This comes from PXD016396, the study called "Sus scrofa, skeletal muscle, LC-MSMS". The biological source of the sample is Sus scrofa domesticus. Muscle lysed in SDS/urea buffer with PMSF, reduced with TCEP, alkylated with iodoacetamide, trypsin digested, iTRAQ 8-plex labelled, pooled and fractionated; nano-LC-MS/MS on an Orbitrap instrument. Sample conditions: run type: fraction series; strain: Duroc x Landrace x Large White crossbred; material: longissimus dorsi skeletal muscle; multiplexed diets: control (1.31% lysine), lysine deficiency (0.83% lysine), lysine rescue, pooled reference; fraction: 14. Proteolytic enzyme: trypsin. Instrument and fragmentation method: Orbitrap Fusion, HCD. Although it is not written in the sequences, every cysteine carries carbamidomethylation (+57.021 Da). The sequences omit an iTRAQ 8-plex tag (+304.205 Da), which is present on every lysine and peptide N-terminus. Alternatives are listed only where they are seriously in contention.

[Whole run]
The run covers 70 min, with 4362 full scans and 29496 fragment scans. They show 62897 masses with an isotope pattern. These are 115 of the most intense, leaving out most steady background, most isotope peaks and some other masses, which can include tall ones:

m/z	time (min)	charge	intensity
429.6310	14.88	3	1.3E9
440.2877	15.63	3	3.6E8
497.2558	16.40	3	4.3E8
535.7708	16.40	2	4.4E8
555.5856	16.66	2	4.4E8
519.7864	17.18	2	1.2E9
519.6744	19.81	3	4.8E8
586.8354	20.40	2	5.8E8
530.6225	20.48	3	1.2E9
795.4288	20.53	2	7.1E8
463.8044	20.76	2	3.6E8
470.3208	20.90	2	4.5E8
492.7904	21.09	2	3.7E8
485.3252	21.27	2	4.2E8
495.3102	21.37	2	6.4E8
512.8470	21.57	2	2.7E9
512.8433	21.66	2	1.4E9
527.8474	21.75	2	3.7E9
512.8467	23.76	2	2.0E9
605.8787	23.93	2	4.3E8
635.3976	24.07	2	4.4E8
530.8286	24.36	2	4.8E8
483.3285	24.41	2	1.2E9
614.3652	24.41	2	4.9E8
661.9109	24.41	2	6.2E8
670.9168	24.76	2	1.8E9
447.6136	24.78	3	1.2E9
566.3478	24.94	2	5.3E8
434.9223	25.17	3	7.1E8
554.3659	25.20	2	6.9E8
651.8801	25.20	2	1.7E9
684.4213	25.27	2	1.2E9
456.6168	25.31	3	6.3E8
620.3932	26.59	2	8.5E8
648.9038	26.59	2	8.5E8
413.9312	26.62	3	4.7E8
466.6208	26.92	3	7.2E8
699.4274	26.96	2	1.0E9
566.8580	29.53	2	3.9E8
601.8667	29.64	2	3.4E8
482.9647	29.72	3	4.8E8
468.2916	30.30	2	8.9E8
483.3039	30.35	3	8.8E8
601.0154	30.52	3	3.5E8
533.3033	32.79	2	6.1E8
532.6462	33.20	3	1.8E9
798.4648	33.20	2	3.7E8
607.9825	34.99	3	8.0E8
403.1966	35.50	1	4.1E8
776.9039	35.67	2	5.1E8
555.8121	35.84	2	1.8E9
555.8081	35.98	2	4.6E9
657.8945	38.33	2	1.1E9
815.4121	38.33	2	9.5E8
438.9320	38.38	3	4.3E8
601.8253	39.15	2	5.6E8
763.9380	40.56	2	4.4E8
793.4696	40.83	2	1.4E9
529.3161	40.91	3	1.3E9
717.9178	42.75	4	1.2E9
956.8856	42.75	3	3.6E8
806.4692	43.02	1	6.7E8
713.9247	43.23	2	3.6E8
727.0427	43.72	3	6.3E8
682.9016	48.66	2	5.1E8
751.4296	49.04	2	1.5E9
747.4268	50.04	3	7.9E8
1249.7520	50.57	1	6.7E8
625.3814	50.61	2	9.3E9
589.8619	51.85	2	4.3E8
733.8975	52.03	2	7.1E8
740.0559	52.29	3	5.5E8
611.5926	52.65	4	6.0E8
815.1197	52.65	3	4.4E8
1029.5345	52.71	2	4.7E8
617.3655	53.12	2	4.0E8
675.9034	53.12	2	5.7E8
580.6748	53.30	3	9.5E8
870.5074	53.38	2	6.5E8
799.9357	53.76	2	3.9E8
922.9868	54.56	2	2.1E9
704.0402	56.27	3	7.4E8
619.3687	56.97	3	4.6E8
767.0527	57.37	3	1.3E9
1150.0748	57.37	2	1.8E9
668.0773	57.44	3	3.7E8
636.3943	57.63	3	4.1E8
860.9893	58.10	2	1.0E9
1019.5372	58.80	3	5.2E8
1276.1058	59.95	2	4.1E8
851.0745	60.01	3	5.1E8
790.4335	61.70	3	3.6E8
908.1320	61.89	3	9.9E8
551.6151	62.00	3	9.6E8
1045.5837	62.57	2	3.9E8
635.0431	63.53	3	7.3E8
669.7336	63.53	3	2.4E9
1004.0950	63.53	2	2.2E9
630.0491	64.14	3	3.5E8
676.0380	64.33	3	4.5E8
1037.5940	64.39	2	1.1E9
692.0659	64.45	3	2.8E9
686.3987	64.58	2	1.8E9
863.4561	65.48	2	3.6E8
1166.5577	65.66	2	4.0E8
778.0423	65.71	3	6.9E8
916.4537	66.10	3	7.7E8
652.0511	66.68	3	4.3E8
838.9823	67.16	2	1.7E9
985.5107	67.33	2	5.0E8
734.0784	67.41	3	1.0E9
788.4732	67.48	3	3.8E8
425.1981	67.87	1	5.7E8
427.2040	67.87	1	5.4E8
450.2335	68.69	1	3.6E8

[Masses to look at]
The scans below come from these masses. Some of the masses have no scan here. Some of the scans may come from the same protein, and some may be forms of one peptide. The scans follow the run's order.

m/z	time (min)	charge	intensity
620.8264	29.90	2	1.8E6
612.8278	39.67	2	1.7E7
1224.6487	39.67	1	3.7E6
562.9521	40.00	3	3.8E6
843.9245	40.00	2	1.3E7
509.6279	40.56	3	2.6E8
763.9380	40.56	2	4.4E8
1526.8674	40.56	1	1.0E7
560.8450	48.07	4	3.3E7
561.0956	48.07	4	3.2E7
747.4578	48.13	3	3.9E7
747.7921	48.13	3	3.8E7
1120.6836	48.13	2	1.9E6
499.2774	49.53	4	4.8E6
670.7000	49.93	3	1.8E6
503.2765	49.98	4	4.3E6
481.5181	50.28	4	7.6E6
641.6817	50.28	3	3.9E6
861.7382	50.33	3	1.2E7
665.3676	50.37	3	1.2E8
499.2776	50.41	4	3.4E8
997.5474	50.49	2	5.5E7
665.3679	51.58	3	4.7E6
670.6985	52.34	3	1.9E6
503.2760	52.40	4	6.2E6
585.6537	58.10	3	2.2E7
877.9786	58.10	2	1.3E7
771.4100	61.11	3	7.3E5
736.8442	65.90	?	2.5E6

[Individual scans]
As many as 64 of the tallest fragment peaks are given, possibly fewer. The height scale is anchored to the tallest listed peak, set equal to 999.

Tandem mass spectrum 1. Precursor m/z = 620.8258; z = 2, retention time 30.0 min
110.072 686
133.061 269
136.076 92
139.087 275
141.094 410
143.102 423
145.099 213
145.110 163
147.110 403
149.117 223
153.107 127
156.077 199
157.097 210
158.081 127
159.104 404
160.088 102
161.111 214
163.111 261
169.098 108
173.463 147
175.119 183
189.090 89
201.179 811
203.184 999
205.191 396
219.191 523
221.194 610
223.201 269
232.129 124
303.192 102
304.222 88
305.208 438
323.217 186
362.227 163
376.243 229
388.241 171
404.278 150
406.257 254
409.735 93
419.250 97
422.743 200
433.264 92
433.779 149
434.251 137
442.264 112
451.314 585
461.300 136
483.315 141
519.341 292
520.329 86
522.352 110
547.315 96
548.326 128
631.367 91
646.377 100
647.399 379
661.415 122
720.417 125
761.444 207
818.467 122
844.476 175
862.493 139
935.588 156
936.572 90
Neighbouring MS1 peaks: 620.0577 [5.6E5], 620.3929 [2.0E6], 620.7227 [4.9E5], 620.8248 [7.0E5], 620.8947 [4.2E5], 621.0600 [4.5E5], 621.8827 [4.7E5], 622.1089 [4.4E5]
Annotation: 647.399 [b3] | 519.341 [b2] | 133.061 [y1] | 406.257 [b1] | 761.444 [b4] | 844.476 [b5-18] | 862.493 [b5] | 232.129 [y2]
Potential peptides: {"TLQNTM(ox)VN": "90%"}

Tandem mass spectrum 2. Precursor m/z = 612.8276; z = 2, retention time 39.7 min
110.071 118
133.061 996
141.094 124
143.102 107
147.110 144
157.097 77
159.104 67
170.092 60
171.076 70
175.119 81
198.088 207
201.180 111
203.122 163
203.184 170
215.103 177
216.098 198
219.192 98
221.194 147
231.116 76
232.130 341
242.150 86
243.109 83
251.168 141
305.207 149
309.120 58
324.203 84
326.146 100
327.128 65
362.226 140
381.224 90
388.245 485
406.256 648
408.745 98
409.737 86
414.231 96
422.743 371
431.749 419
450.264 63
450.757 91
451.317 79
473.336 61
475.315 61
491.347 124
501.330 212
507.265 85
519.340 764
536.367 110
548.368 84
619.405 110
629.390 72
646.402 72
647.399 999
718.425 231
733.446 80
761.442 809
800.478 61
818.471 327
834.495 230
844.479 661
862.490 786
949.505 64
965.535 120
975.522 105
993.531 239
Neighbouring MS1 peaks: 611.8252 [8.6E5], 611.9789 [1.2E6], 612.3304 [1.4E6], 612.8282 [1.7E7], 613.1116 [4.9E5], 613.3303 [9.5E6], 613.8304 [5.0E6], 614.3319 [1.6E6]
Relative to scan 1, this peptide measures about 16.00 Da lighter. Shared peaks include that scan's b1, b2, b3, b4, b5, y1 and y2.
Annotation: 647.399 [b3] | 133.061 [y1] | 761.442 [b4] | 862.490 [b5] | 519.340 [b2] | 844.479 [b5-18] | 406.256 [b1] | 232.130 [y2] | 993.531 [b6] | 834.495 [a5] | 501.330 [b2-18] | 198.088 [internal-NT-18] | 216.098 [internal-NT] | 215.103 [y2-17] | 203.122 [internal-MV-28] | 491.347 [a2] | 965.535 [a6] | 619.405 [a3] | 975.522 [b6-18] | 242.150 [internal-LQ] | 243.109 [internal-QN] | 733.446 [a4] | 231.116 [internal-MV] | 629.390 [b3-18]
Potential peptides: {"TLQNTMVN": "99%"}

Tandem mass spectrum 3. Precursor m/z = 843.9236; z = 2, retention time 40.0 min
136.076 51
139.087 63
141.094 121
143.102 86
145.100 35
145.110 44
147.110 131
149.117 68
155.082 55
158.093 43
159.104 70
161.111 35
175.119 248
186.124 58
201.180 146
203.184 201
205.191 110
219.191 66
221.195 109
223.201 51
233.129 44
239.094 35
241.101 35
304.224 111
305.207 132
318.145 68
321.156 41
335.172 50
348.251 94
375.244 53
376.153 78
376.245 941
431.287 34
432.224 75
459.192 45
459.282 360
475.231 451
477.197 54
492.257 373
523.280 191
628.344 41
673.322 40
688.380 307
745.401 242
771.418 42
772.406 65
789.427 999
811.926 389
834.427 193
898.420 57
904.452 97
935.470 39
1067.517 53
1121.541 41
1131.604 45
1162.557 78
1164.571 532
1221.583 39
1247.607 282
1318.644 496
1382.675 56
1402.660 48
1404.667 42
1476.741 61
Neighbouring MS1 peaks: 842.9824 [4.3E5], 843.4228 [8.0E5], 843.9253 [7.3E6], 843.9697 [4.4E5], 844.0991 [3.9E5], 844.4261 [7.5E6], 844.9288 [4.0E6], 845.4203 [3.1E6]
Annotation: 789.427 [y7] | 1164.571 [y10] | 475.231 [y4-17] | 811.926 [prec-64^2+] | 492.257 [y4] | 688.380 [y6] | 1247.607 [y11-64] | 175.119 [y1] | 834.427 [b5-64] | 523.280 [b2] | 904.452 [y8] | 376.153 [internal-PYD] | 318.145 [internal-PGY] | 772.406 [y7-17] | 155.082 [internal-PG] | 477.197 [internal-PYDT] | 1067.517 [y9] | 136.076 [imm Y] | 1131.604 [b8-64] | 158.093 [y1-17] | 771.418 [y7-18] | 321.156 [y2-17] | 673.322 [internal-PYDTPV]
Potential peptides: {"AM(ox)PYDTPVPGYR": "99%"}

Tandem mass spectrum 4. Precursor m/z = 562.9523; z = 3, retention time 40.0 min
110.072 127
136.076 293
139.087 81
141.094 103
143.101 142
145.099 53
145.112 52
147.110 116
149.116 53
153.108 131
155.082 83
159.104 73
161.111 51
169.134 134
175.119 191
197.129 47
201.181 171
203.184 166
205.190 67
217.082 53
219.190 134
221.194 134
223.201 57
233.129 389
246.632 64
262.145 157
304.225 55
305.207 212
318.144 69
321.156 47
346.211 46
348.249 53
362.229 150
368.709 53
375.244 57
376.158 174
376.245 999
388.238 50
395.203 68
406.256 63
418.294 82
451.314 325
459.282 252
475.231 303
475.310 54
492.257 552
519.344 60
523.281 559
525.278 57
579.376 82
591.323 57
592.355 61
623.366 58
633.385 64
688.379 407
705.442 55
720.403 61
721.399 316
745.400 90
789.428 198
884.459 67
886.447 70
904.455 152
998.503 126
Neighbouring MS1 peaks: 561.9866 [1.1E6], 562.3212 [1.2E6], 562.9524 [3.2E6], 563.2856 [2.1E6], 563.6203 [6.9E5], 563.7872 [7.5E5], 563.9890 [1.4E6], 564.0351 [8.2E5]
The same neutral mass as scan 3, in a different charge state and at about the same time. The peaks in common include scan 3's b2, y1, y4, y6, y7 and y8.
Annotation: 376.245 [b1] | 523.281 [b2] | 492.257 [y4] | 688.379 [y6] | 475.231 [y4-17] | 136.076 [imm Y] | 789.428 [y7] | 175.119 [y1] | 904.455 [y8] | 169.134 [internal-PV-28] | 155.082 [internal-PG] | 886.447 [y8-18] | 318.144 [internal-PGY] | 395.203 [y3] | 246.632 [y4^2+] | 591.323 [y5] | 217.082 [internal-DT] | 321.156 [y2-17] | 197.129 [internal-PV]
Potential peptides: {"AM(ox)PYDTPVPGYR": "99%"}

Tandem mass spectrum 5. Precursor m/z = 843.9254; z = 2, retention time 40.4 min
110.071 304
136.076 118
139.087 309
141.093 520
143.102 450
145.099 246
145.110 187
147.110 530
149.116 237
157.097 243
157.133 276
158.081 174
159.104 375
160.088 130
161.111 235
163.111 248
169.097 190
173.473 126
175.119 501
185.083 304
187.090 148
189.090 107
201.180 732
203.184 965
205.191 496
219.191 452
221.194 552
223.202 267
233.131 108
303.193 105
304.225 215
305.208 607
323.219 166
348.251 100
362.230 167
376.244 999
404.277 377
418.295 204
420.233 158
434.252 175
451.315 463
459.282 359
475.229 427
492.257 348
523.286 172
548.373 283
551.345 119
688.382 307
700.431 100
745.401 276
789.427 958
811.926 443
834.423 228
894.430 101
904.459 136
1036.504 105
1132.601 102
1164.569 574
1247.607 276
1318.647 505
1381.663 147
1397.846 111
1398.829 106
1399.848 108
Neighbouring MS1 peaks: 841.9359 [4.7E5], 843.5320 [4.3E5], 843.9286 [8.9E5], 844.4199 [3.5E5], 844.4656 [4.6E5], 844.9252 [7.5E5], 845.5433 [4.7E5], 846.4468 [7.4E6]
The same neutral mass as scan 4, at another charge and at about the same time. Shared peaks include that scan's b2, y1, y4, y6, y7 and y8.
Annotation: 789.427 [y7] | 1164.569 [y10] | 175.119 [y1] | 811.926 [prec-64^2+] | 475.229 [y4-17] | 492.257 [y4] | 688.382 [y6] | 1247.607 [y11-64] | 523.286 [b2] | 904.459 [y8] | 136.076 [imm Y]
Potential peptides: {"AM(ox)PYDTPVPGYR": "99%"}

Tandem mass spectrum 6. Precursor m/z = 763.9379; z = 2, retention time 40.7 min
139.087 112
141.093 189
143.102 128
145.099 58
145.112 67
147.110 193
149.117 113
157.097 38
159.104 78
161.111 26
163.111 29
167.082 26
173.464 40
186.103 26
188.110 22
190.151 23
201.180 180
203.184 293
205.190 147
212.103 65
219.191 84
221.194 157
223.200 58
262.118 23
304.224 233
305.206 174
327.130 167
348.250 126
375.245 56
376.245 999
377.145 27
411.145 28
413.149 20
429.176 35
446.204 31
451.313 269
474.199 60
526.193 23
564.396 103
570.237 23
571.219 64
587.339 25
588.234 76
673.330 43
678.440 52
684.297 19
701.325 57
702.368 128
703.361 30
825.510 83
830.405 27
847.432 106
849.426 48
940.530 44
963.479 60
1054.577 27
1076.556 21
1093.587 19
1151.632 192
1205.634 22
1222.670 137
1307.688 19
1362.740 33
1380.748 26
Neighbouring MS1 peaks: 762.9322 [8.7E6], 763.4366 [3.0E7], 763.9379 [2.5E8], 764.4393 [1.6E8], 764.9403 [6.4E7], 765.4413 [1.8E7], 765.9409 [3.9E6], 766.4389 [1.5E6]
Annotation: 376.245 [b1] | 451.313 [y1] | 1151.632 [y7] | 702.368 [b4] | 348.250 [a1] | 564.396 [y2] | 825.510 [y4] | 588.234 [internal-PNDFN] | 963.479 [b6] | 678.440 [y3] | 849.426 [b5] | 940.530 [y5] | 1054.577 [y6] | 587.339 [b3] | 1076.556 [b7]
Potential peptides: {"APNDFNLK": "99%"}

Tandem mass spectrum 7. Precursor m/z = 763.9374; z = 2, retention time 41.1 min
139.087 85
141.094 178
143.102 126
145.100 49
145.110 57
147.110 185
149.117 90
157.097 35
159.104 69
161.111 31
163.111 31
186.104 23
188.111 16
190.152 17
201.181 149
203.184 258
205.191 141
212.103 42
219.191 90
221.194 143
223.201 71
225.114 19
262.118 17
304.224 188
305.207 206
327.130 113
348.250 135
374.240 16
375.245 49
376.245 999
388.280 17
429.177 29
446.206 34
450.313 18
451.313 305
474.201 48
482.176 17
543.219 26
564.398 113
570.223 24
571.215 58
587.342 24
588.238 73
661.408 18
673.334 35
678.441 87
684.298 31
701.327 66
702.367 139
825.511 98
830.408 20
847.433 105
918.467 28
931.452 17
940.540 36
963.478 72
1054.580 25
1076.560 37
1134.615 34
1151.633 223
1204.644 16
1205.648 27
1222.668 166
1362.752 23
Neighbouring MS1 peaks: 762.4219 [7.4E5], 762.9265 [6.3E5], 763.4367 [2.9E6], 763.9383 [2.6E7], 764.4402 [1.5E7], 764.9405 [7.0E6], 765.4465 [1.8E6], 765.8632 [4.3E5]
The same precursor as scan 6 and at about the same time. The peaks in common include scan 6's b7, y1, y2, y3, y4, y5, y6 and y7.
Annotation: 376.245 [b1] | 451.313 [y1] | 1151.633 [y7] | 702.367 [b4] | 348.250 [a1] | 564.398 [y2] | 327.130 [internal-PND] | 825.511 [y4] | 678.441 [y3] | 588.238 [internal-PNDFN] | 963.478 [b6] | 212.103 [internal-PN] | 1076.560 [b7] | 940.540 [y5] | 1134.615 [y7-17] | 1054.580 [y6] | 587.342 [b3] | 661.408 [y3-17] | 262.118 [internal-FN]
Potential peptides: {"APNDFNLK": "99%"}

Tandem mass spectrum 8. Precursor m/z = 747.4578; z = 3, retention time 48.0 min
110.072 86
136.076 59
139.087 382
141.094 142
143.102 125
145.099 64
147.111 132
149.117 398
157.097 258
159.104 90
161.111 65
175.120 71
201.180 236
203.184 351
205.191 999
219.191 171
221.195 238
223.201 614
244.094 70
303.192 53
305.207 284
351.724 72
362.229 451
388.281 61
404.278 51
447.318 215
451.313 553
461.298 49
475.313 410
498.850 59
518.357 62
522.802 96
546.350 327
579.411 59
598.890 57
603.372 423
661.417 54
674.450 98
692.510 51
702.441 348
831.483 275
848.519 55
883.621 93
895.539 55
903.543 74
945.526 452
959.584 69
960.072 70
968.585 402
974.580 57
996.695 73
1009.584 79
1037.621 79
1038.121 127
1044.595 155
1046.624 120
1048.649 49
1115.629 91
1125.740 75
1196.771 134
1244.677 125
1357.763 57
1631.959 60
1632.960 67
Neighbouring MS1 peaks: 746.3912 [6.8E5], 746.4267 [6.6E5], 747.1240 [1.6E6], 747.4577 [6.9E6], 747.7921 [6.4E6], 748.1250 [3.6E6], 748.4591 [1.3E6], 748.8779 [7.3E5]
Annotation: 451.313 [y1] | 945.526 [b7] | 362.229 [b1] | 603.372 [b4] | 475.313 [b2] | 702.441 [b5] | 546.350 [b3] | 831.483 [b6] | 447.318 [a2] | 1044.595 [b8] | 1196.771 [y5] | 1244.677 [b10] | 674.450 [a5] | 883.621 [y2] | 1115.629 [b9] | 1125.740 [y4] | 996.695 [y3] | 518.357 [a3] | 498.850 [y3^2+] | 1357.763 [b11] | 598.890 [y5^2+] | 895.539 [b12^2+]
Potential peptides: {"GLAGVENVAELKK": "99%"}

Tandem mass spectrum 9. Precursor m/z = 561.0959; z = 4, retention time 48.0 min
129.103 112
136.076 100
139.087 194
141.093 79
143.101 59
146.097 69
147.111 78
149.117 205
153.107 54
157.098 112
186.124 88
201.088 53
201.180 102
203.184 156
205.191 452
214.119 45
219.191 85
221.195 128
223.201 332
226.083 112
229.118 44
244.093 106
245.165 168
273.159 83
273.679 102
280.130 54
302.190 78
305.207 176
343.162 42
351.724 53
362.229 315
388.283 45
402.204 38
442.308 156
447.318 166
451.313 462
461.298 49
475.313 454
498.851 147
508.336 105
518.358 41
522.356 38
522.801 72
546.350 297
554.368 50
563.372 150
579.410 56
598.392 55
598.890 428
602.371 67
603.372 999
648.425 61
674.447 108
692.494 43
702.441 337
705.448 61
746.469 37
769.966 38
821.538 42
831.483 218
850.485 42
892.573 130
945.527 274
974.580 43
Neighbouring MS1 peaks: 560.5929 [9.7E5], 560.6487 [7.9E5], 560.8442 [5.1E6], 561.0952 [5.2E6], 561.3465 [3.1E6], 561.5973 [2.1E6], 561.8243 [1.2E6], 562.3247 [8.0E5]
Annotation: 603.372 [b4] | 451.313 [y1] | 475.313 [b2] | 598.890 [y5^2+] | 702.441 [b5] | 362.229 [b1] | 546.350 [b3] | 945.527 [b7] | 831.483 [b6] | 447.318 [a2] | 442.308 [y2^2+] | 563.372 [y4^2+] | 498.851 [y3^2+] | 129.103 [internal-GV-28] | 157.098 [internal-GV] | 226.083 [internal-EN-18] | 674.447 [a5] | 244.093 [internal-EN] | 186.124 [internal-NV-28] | 648.425 [y6^2+] | 705.448 [y7^2+] | 201.088 [internal-AE] | 554.368 [y4-18^2+] | 214.119 [internal-NV] | 229.118 [internal-VE] | 518.358 [a3] | 769.966 [y8^2+] | 746.469 [internal-AELK]
Potential peptides: {"GLAGVENVAELKK picked at isotope +1": "99%"}

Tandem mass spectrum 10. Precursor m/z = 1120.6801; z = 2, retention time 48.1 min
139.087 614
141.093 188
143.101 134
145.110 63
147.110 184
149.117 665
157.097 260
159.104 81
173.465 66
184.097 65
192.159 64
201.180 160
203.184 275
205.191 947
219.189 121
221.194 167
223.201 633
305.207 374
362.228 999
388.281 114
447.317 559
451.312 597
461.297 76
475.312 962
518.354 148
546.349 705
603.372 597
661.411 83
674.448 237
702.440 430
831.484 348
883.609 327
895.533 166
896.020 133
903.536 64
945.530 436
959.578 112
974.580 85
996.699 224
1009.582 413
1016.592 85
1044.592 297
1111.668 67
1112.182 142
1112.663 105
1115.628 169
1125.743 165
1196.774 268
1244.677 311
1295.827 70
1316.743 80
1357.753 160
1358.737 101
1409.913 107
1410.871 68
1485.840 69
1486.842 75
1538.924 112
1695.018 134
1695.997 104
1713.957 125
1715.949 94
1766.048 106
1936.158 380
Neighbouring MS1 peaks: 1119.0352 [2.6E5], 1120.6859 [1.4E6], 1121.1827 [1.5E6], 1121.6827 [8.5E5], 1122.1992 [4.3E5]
The same neutral mass as scan 8, at another charge and at about the same time. Recurring here: that scan's b10, b11, b12^2+, y1, y2, y3, y4 and y5.
Annotation: 362.228 [b1] | 475.312 [b2] | 546.349 [b3] | 451.312 [y1] | 603.372 [b4] | 447.317 [a2] | 945.530 [b7] | 702.440 [b5] | 831.484 [b6] | 883.609 [y2] | 1244.677 [b10] | 1044.592 [b8] | 1196.774 [y5] | 157.097 [internal-GV] | 674.448 [a5] | 996.699 [y3] | 1115.628 [b9] | 895.533 [b12^2+] | 1125.743 [y4] | 1357.753 [b11] | 518.354 [a3] | 1112.182 [prec-17^2+] | 1695.018 [y10] | 1538.924 [y8] | 1409.913 [y7] | 1766.048 [y11] | 1016.592 [a8] | 1295.827 [y6] | 1111.668 [prec-18^2+]
Potential peptides: {"GLAGVENVAELKK": "99%"}

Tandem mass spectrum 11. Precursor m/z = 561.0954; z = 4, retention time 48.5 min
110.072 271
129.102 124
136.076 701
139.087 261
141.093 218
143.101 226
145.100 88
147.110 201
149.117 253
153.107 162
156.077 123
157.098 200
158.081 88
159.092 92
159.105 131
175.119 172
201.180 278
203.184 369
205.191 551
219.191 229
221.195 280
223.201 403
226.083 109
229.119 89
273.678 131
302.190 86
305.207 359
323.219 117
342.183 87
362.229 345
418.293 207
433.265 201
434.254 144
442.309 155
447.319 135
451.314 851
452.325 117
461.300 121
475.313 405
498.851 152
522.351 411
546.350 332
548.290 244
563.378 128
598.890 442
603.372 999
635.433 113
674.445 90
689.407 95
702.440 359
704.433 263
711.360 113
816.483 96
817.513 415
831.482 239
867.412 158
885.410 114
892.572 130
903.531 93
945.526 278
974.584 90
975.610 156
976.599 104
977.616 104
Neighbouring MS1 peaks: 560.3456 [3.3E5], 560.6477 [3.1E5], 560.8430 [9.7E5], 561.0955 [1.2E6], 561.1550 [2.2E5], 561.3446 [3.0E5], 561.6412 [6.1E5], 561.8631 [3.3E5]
Annotation: 603.372 [b4] | 451.314 [y1] | 598.890 [y5^2+] | 475.313 [b2] | 702.440 [b5] | 362.229 [b1] | 546.350 [b3] | 945.526 [b7] | 831.482 [b6] | 442.309 [y2^2+] | 498.851 [y3^2+] | 447.319 [a2] | 674.445 [a5]
Potential peptides: {"GLAGVENVAELKK picked at isotope +1": "98%"}

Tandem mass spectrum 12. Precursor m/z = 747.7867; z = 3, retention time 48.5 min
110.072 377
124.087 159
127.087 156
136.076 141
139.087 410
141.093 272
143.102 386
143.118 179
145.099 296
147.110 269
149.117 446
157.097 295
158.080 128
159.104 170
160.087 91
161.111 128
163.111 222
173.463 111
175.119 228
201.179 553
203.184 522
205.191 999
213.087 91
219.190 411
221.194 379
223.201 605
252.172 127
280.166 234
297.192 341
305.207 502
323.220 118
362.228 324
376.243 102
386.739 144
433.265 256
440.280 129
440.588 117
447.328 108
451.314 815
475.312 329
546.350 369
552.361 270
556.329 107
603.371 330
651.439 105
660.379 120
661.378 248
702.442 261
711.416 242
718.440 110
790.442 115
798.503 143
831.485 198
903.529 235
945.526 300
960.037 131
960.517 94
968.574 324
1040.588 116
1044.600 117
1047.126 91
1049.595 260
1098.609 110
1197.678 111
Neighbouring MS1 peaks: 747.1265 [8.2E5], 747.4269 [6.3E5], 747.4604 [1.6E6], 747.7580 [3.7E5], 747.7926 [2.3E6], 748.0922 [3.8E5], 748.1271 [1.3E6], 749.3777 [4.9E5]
Annotation: 451.314 [y1] | 546.350 [b3] | 603.371 [b4] | 475.312 [b2] | 362.228 [b1] | 945.526 [b7] | 702.442 [b5] | 831.485 [b6] | 1044.600 [b8] | 1098.609 [b9-17] | 447.328 [a2]
Potential peptides: {"GLAGVENVAELKK picked at isotope +1": "85%", "GLAGVEN(deam)VAELKK": "5%"}

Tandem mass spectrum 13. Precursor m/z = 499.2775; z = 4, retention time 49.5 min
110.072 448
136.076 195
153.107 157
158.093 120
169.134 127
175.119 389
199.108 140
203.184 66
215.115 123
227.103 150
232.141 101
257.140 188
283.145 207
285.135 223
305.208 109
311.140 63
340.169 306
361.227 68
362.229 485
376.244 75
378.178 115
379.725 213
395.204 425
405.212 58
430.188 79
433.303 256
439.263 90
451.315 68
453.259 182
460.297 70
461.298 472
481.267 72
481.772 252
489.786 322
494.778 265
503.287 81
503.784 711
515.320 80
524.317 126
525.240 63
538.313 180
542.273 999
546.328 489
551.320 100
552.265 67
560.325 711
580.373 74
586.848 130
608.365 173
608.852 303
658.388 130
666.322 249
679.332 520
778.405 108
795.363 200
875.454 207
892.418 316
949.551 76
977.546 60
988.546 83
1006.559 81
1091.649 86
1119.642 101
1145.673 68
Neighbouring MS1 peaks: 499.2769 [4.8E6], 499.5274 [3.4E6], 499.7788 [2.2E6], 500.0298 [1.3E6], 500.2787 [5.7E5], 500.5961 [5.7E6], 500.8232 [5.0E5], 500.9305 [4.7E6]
Annotation: 542.273 [y4] | 503.784 [b6^2+] | 560.325 [b7^2+] | 679.332 [y5] | 110.072 [imm H] | 395.204 [y3] | 175.119 [y1] | 340.169 [y5^2+] | 608.852 [b8^2+] | 494.778 [y8^2+] | 285.135 [internal-HF] | 379.725 [b4^2+] | 283.145 [internal-FY-28] | 875.454 [y7] | 136.076 [imm Y] | 257.140 [internal-HF-28] | 453.259 [b5^2+] | 227.103 [internal-PE] | 199.108 [internal-PE-28] | 658.388 [b9^2+] | 215.115 [y2-17] | 158.093 [y1-17] | 378.178 [y3-17] | 778.405 [y6] | 232.141 [y2] | 1119.642 [b7] | 551.320 [b7-18^2+] | 1091.649 [a7] | 988.546 [y8] | 1006.559 [b6] | 515.320 [b2-17] | 376.244 [b1] | 525.240 [y4-17] | 311.140 [internal-FY]
Potential peptides: {"ARPEFTLPVHFYGR": "99%"}

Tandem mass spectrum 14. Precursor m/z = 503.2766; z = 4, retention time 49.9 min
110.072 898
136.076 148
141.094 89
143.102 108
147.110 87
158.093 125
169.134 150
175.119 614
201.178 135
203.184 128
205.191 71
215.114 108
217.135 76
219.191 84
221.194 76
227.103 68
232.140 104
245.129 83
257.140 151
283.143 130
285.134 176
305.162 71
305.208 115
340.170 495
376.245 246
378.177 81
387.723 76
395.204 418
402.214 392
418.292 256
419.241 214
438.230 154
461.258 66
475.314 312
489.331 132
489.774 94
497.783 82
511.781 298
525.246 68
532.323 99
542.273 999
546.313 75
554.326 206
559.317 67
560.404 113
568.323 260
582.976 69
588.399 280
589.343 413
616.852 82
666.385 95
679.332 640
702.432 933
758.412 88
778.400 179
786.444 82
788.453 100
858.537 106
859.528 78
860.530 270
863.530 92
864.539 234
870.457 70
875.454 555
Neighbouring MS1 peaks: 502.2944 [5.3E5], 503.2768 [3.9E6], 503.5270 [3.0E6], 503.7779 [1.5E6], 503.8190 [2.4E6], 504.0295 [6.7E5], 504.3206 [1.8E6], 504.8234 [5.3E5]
Annotation: 542.273 [y4] | 110.072 [imm H] | 679.332 [y5] | 175.119 [y1] | 875.454 [y7] | 340.170 [y5^2+] | 395.204 [y3] | 511.781 [b6^2+] | 568.323 [b7^2+] | 778.400 [y6] | 285.134 [internal-HF] | 438.230 [y7^2+] | 257.140 [internal-HF-28] | 136.076 [imm Y] | 158.093 [y1-17] | 215.114 [y2-17] | 232.140 [y2] | 666.385 [b9^2+] | 616.852 [b8^2+] | 378.177 [y3-17] | 227.103 [internal-PE] | 525.246 [y4-17] | 559.317 [b7-18^2+] | 461.258 [b5^2+]
Potential peptides: {"ARPEYTLPVHFYGR": "99%"}

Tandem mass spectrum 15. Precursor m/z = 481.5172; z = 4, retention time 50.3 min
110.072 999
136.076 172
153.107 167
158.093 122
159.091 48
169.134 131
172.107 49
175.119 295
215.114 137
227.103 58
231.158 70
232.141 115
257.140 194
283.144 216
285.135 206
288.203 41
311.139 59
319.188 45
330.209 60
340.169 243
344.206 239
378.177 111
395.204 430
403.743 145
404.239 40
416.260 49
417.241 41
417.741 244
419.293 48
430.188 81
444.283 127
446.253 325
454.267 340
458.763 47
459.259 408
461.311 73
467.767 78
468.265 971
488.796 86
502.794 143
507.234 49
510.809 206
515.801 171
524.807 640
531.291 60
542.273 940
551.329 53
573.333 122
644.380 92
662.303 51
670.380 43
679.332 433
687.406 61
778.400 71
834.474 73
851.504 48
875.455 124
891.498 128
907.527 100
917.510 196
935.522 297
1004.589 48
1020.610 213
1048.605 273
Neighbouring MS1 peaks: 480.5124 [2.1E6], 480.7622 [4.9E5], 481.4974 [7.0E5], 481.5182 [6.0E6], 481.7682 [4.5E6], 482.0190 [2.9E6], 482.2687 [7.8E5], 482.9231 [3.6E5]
Compared with scan 13, this peptide measures about 71.04 Da lighter. Recurring here: scan 13's y1, y2, y3, y4, y5, y5^2+, y6 and y7. Shifted by that mass, divided by the ion's charge: that scan's b4^2+ to 344.206 (b3^2+ here), b5^2+ to 417.741 (b4^2+ here), b6 to 935.522 (b5 here), b6^2+ to 468.265 (b5^2+ here), b7 to 1048.605 (b6 here).
Annotation: 110.072 [imm H] | 468.265 [b5^2+] | 542.273 [y4] | 524.807 [b6^2+] | 679.332 [y5] | 395.204 [y3] | 459.259 [b5-18^2+] | 935.522 [b5] | 175.119 [y1] | 1048.605 [b6] | 417.741 [b4^2+] | 340.169 [y5^2+] | 344.206 [b3^2+] | 283.144 [internal-FY-28] | 1020.610 [a6] | 285.135 [internal-HF] | 917.510 [b5-18] | 257.140 [internal-HF-28] | 136.076 [imm Y] | 515.801 [b6-18^2+] | 215.114 [y2-17] | 875.455 [y7] | 158.093 [y1-17] | 573.333 [b7^2+] | 232.141 [y2] | 378.177 [y3-17] | 907.527 [a5] | 461.311 [b1] | 834.474 [b4] | 778.400 [y6] | 231.158 [b1^2+] | 687.406 [b3] | 311.139 [internal-FY] | 227.103 [internal-PE] | 662.303 [y5-17] | 670.380 [b3-17]
Potential peptides: {"RPEFTLPVHFYGR": "99%"}

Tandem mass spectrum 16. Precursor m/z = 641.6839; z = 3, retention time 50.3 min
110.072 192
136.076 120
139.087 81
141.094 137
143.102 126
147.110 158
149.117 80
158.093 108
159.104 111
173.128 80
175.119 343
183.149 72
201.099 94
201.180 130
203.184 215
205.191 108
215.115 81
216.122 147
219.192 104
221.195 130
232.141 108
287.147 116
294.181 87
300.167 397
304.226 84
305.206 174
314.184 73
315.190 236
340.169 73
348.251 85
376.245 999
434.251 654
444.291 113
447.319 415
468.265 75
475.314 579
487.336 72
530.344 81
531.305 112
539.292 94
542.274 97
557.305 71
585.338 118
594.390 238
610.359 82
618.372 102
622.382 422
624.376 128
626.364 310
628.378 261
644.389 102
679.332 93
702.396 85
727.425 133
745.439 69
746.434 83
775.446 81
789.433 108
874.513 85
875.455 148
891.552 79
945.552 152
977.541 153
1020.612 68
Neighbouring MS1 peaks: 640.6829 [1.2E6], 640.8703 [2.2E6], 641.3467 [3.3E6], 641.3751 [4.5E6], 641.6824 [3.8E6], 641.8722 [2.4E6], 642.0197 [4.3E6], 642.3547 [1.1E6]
Same neutral mass as scan 15, in a different charge state and at about the same time. The peaks in common include scan 15's b5^2+, y1, y2, y4, y5, y5^2+ and y7.
Annotation: 175.119 [y1] | 110.072 [imm H] | 875.455 [y7] | 136.076 [imm Y] | 158.093 [y1-17] | 232.141 [y2] | 542.274 [y4] | 679.332 [y5] | 215.115 [y2-17] | 468.265 [b5^2+] | 340.169 [y5^2+]
Potential peptides: {"RPEFTLPVHFYGR": "75%"}

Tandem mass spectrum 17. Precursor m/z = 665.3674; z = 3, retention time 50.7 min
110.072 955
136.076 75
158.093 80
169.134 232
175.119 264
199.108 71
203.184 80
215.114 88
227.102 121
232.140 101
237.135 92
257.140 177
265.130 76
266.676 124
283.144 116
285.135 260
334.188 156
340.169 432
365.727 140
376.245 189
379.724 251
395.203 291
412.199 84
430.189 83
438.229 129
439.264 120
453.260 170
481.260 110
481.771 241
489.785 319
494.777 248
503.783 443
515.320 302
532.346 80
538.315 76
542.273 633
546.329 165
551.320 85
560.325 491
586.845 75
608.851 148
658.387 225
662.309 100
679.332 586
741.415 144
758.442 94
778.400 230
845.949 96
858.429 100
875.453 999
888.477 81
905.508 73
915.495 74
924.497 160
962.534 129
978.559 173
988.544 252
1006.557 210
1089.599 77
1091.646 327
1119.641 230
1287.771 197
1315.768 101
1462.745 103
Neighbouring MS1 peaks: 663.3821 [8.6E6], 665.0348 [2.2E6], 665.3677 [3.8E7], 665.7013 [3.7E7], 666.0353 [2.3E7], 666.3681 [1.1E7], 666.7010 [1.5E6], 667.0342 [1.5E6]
The same neutral mass as scan 13, at another charge. Recurring here: that scan's y3, y4, y5, y5^2+, y6, y7, y8 and y8^2+.
Annotation: 875.453 [y7] | 110.072 [imm H] | 542.273 [y4] | 679.332 [y5] | 560.325 [b7^2+] | 503.783 [b6^2+] | 340.169 [y5^2+] | 1091.646 [a7] | 515.320 [b2-17] | 395.203 [y3] | 175.119 [y1] | 285.135 [internal-HF] | 988.544 [y8] | 379.724 [b4^2+] | 494.777 [y8^2+] | 1119.641 [b7] | 778.400 [y6] | 658.387 [b9^2+] | 1006.557 [b6] | 1287.771 [a9] | 376.245 [b1] | 257.140 [internal-HF-28] | 978.559 [a6] | 453.260 [b5^2+] | 334.188 [internal-PVH] | 608.851 [b8^2+] | 741.415 [b4-17] | 438.229 [y7^2+] | 266.676 [b2^2+] | 227.102 [internal-PE] | 1462.745 [y12] | 232.140 [y2] | 1315.768 [b9] | 858.429 [y7-17] | 662.309 [y5-17] | 758.442 [b4] | 237.135 [internal-VH] | 215.114 [y2-17] | 551.320 [b7-18^2+] | 888.477 [b5-17] | 158.093 [y1-17] | 532.346 [b2] | 1089.599 [y9] | 136.076 [imm Y] | 905.508 [b5] | 199.108 [internal-PE-28]
Potential peptides: {"ARPEFTLPVHFYGR": "99%"}

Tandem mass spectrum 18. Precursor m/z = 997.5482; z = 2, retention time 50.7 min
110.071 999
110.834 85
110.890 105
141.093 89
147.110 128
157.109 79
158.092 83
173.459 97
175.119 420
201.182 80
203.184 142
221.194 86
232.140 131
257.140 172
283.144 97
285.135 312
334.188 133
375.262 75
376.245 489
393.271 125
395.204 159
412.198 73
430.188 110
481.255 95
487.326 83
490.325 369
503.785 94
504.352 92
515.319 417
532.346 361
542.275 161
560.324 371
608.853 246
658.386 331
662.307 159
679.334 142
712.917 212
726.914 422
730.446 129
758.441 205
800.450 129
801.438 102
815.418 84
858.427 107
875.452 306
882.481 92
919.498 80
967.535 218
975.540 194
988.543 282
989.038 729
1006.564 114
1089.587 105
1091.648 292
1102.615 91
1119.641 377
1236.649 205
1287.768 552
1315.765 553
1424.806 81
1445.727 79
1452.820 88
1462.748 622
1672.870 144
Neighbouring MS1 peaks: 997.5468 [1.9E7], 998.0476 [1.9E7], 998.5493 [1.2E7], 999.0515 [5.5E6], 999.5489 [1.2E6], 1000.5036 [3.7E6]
Same neutral mass as scan 13, in a different charge state. Recurring here: that scan's b9^2+, y1, y2, y3, y4, y5, y7 and y8.
Annotation: 110.071 [imm H] | 989.038 [prec-17^2+] | 1462.748 [y12] | 1315.765 [b9] | 1287.768 [a9] | 376.245 [b1] | 726.914 [b10^2+] | 175.119 [y1] | 515.319 [b2-17] | 1119.641 [b7] | 560.324 [b7^2+] | 532.346 [b2] | 658.386 [b9^2+] | 285.135 [internal-HF] | 875.452 [y7] | 1091.648 [a7] | 988.543 [y8] | 608.853 [b8^2+] | 758.441 [b4] | 1236.649 [y10] | 257.140 [internal-HF-28] | 542.275 [y4] | 395.204 [y3] | 662.307 [y5-17] | 679.334 [y5] | 334.188 [internal-PVH] | 232.140 [y2] | 730.446 [a4] | 800.450 [b11^2+] | 1006.564 [b6] | 858.427 [y7-17] | 1089.587 [y9] | 481.255 [internal-PVHF] | 504.352 [a2] | 1102.615 [b7-17] | 1452.820 [b10] | 158.092 [y1-17] | 1445.727 [y12-17] | 157.109 [y1-18]
Potential peptides: {"ARPEFTLPVHFYGR": "99%"}

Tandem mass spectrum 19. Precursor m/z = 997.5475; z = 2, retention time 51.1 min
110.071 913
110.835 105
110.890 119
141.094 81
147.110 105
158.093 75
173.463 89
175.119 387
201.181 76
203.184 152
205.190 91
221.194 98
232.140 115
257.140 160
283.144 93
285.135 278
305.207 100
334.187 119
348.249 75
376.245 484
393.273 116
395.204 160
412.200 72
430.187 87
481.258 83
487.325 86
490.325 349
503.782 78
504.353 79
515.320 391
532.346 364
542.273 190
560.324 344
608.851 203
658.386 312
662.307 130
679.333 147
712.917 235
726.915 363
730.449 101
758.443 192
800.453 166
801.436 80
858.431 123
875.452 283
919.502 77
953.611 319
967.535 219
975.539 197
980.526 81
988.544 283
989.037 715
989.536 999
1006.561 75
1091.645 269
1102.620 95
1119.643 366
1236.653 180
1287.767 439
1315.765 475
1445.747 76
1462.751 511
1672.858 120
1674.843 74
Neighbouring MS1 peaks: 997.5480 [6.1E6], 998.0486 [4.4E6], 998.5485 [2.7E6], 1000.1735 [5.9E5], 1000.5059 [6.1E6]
The same neutral mass as scan 17, in a different charge state and at about the same time. Recurring here: that scan's y1, y2, y3, y4, y5, y7, y8 and y12.
Annotation: 989.536 [b6-17] | 110.071 [imm H] | 989.037 [prec-17^2+] | 1462.751 [y12] | 376.245 [b1] | 1315.765 [b9] | 1287.767 [a9] | 515.320 [b2-17] | 175.119 [y1] | 1119.643 [b7] | 532.346 [b2] | 726.915 [b10^2+] | 560.324 [b7^2+] | 658.386 [b9^2+] | 988.544 [y8] | 875.452 [y7] | 285.135 [internal-HF] | 1091.645 [a7] | 608.851 [b8^2+] | 758.443 [b4] | 542.273 [y4] | 1236.653 [y10] | 800.453 [b11^2+] | 395.204 [y3] | 257.140 [internal-HF-28] | 679.333 [y5] | 662.307 [y5-17] | 858.431 [y7-17] | 334.187 [internal-PVH] | 232.140 [y2] | 730.449 [a4] | 1102.620 [b7-17] | 481.258 [internal-PVHF] | 504.353 [a2] | 158.093 [y1-17] | 348.249 [a1] | 1006.561 [b6]
Potential peptides: {"ARPEFTLPVHFYGR": "99%"}

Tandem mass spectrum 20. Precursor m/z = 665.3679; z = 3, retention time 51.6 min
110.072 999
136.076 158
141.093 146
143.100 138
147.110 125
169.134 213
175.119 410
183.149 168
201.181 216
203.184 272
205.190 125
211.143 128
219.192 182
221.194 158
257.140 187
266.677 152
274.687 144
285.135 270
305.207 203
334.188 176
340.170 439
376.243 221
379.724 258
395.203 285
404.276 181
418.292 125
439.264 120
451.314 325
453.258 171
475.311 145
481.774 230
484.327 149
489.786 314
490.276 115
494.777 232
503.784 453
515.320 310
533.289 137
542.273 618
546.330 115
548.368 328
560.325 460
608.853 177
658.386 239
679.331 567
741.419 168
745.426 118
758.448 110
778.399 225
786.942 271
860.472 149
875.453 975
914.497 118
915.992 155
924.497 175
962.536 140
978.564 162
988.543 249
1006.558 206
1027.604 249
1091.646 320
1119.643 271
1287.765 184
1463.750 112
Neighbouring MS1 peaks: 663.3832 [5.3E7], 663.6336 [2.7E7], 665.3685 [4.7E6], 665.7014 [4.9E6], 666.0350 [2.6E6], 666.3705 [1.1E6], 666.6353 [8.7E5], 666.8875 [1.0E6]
The same neutral mass as scan 18, at another charge. Shared peaks include that scan's b8^2+, b9^2+, y1, y3, y4, y5, y7 and y8.
Annotation: 110.072 [imm H] | 875.453 [y7] | 542.273 [y4] | 679.331 [y5] | 560.325 [b7^2+] | 503.784 [b6^2+] | 340.170 [y5^2+] | 175.119 [y1] | 1091.646 [a7] | 515.320 [b2-17] | 395.203 [y3] | 1119.643 [b7] | 285.135 [internal-HF] | 379.724 [b4^2+] | 988.543 [y8] | 658.386 [b9^2+] | 494.777 [y8^2+] | 778.399 [y6] | 376.243 [b1] | 1006.558 [b6] | 257.140 [internal-HF-28] | 608.853 [b8^2+] | 334.188 [internal-PVH] | 453.258 [b5^2+] | 183.149 [internal-LP-28] | 741.419 [b4-17] | 978.564 [a6] | 136.076 [imm Y] | 266.677 [b2^2+] | 211.143 [internal-LP] | 758.448 [b4]
Potential peptides: {"ARPEFTLPVHFYGR": "99%"}

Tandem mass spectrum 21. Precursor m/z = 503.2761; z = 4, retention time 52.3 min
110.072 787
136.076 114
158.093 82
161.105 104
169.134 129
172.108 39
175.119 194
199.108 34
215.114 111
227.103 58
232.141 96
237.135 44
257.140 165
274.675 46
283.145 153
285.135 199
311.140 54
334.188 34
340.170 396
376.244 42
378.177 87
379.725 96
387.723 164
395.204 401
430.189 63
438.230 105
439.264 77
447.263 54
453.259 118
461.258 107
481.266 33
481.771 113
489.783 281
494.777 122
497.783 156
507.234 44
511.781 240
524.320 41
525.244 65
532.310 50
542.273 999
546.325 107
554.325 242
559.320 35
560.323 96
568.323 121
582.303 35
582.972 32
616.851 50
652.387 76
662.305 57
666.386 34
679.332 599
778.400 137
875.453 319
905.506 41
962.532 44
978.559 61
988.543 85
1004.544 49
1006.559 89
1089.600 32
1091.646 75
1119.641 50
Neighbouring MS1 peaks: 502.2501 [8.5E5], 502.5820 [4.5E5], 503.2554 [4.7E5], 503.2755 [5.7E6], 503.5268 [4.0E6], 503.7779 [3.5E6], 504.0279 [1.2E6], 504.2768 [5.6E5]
The same precursor as scan 14, but 2 min later. Recurring here: that scan's y2, y3, y4, y5, y5^2+, y6, y7 and y7^2+.
Annotation: 542.273 [y4] | 110.072 [imm H] | 679.332 [y5] | 395.204 [y3] | 340.170 [y5^2+] | 875.453 [y7] | 511.781 [b6^2+] | 285.135 [internal-HF] | 175.119 [y1] | 257.140 [internal-HF-28] | 283.145 [internal-FY-28] | 778.400 [y6] | 494.777 [y8^2+] | 568.323 [b7^2+] | 136.076 [imm Y] | 215.114 [y2-17] | 461.258 [b5^2+] | 438.230 [y7^2+] | 379.725 [b4^2+] | 232.141 [y2] | 378.177 [y3-17] | 988.543 [y8] | 158.093 [y1-17] | 525.244 [y4-17] | 227.103 [internal-PE] | 662.305 [y5-17] | 311.140 [internal-FY] | 616.851 [b8^2+] | 1004.544 [b6-18] | 237.135 [internal-VH] | 559.320 [b7-18^2+] | 666.386 [b9^2+] | 334.188 [internal-PVH] | 199.108 [internal-PE-28]
Potential peptides: {"ARPEYTLPVHFYGR": "99%"}

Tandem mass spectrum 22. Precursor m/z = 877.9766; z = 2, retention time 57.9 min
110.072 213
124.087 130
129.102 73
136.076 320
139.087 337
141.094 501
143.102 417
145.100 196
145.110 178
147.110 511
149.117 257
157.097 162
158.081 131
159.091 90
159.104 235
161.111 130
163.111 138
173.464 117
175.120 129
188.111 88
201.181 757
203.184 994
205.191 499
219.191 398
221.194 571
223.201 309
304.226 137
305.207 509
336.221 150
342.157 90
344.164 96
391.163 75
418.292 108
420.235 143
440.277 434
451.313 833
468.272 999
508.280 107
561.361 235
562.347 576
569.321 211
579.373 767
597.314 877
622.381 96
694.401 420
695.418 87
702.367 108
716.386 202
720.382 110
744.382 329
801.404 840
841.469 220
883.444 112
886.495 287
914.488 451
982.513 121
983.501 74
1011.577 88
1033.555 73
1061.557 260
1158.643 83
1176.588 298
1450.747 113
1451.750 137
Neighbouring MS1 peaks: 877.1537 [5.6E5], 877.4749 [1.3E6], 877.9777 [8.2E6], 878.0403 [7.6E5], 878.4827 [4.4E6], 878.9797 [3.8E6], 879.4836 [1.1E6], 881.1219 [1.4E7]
Annotation: 468.272 [b1] | 597.314 [b2] | 801.404 [b4] | 451.313 [y1] | 579.373 [y2] | 562.347 [y2-17] | 914.488 [b5] | 440.277 [a1] | 694.401 [y3] | 744.382 [b3] | 136.076 [imm Y] | 1176.588 [b7] | 886.495 [a5] | 1061.557 [b6] | 561.361 [y2-18] | 841.469 [y4] | 569.321 [a2] | 716.386 [a3] | 1011.577 [y6] | 1158.643 [y7] | 1033.555 [a6]
Potential peptides: {"YEFGIFN(deam)QK": "99%"}

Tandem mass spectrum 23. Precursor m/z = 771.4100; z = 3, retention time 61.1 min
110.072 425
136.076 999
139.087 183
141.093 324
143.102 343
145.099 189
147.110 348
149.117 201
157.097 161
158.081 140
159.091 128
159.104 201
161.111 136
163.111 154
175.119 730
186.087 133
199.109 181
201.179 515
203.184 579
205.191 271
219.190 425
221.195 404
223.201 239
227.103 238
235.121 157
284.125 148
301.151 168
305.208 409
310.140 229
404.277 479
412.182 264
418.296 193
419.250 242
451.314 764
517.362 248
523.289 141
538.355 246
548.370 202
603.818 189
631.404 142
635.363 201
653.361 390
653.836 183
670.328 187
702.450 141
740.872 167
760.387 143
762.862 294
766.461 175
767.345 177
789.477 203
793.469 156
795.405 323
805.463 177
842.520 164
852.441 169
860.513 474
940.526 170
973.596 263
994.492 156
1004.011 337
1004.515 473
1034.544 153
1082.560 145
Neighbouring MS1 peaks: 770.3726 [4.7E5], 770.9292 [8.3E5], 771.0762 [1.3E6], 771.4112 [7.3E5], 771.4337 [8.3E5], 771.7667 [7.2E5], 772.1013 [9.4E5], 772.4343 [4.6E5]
Annotation: 136.076 [imm Y] | 175.119 [y1] | 795.405 [b11^2+] | 940.526 [y8] | 760.387 [y12-18^2+] | 523.289 [b7^2+]
Potential peptides: {"NVANARDYYFALAYTVR picked at isotope +1": "70%"}

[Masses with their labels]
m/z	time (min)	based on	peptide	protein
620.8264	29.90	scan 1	TLQNTM(ox)VN	Alpha-1,4 glucan phosphorylase (A0A8D1BTD3)
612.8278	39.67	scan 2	TLQNTMVN	Alpha-1,4 glucan phosphorylase (A0A8D1BTD3)
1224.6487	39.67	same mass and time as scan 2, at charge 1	TLQNTMVN	Alpha-1,4 glucan phosphorylase (A0A8D1BTD3)
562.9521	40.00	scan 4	AM(ox)PYDTPVPGYR	Alpha-1,4 glucan phosphorylase (A0A8D1BTD3)
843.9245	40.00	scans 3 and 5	AM(ox)PYDTPVPGYR	Alpha-1,4 glucan phosphorylase (A0A8D1BTD3)
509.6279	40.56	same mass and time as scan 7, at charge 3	APNDFNLK	Alpha-1,4 glucan phosphorylase (A0A8D1BTD3)
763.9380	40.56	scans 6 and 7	APNDFNLK	Alpha-1,4 glucan phosphorylase (A0A8D1BTD3)
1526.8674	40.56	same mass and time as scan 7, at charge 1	APNDFNLK	Alpha-1,4 glucan phosphorylase (A0A8D1BTD3)
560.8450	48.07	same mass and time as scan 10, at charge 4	GLAGVENVAELKK	Alpha-1,4 glucan phosphorylase (A0A8D1BTD3)
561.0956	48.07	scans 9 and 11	GLAGVENVAELKK picked at isotope +1	Alpha-1,4 glucan phosphorylase (A0A8D1BTD3)
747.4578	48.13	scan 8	GLAGVENVAELKK	Alpha-1,4 glucan phosphorylase (A0A8D1BTD3)
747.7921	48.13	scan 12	GLAGVENVAELKK picked at isotope +1	Alpha-1,4 glucan phosphorylase (A0A8D1BTD3)
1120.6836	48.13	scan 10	GLAGVENVAELKK	Alpha-1,4 glucan phosphorylase (A0A8D1BTD3)
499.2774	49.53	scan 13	ARPEFTLPVHFYGR	Alpha-1,4 glucan phosphorylase (A0A8D1BTD3)
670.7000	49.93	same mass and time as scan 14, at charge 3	ARPEYTLPVHFYGR	a variant or close relative of Alpha-1,4 glucan phosphorylase (A0A8D1BTD3)
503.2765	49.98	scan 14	ARPEYTLPVHFYGR	a variant or close relative of Alpha-1,4 glucan phosphorylase (A0A8D1BTD3)
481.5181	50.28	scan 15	RPEFTLPVHFYGR	Alpha-1,4 glucan phosphorylase (A0A8D1BTD3)
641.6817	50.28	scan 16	RPEFTLPVHFYGR (uncertain)	Alpha-1,4 glucan phosphorylase (A0A8D1BTD3), if the peptide is right
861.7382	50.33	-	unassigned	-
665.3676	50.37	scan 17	ARPEFTLPVHFYGR	Alpha-1,4 glucan phosphorylase (A0A8D1BTD3)
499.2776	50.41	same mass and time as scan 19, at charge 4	ARPEFTLPVHFYGR	Alpha-1,4 glucan phosphorylase (A0A8D1BTD3)
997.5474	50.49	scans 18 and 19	ARPEFTLPVHFYGR	Alpha-1,4 glucan phosphorylase (A0A8D1BTD3)
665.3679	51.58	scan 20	ARPEFTLPVHFYGR	Alpha-1,4 glucan phosphorylase (A0A8D1BTD3)
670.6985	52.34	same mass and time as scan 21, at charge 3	ARPEYTLPVHFYGR	a variant or close relative of Alpha-1,4 glucan phosphorylase (A0A8D1BTD3)
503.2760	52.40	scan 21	ARPEYTLPVHFYGR	a variant or close relative of Alpha-1,4 glucan phosphorylase (A0A8D1BTD3)
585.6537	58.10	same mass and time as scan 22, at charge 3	YEFGIFN(deam)QK	Alpha-1,4 glucan phosphorylase (A0A8D1BTD3)
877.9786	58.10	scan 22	YEFGIFN(deam)QK	Alpha-1,4 glucan phosphorylase (A0A8D1BTD3)
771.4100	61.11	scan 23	NVANARDYYFALAYTVR picked at isotope +1 (uncertain)	Alpha-1,4 glucan phosphorylase (A0A8D1BTD3), if the peptide is right
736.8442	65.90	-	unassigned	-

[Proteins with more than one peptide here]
- Scans 1, 2, 3, 4, 5, 6, 7, 8, 9, 10, 11, 12, 13, 14, 15, 17, 18, 19, 20, 21 and 22: 8 peptides of Alpha-1,4 glucan phosphorylase (A0A8D1BTD3) or of its close relatives. Scans 16 and 23 may belong here too.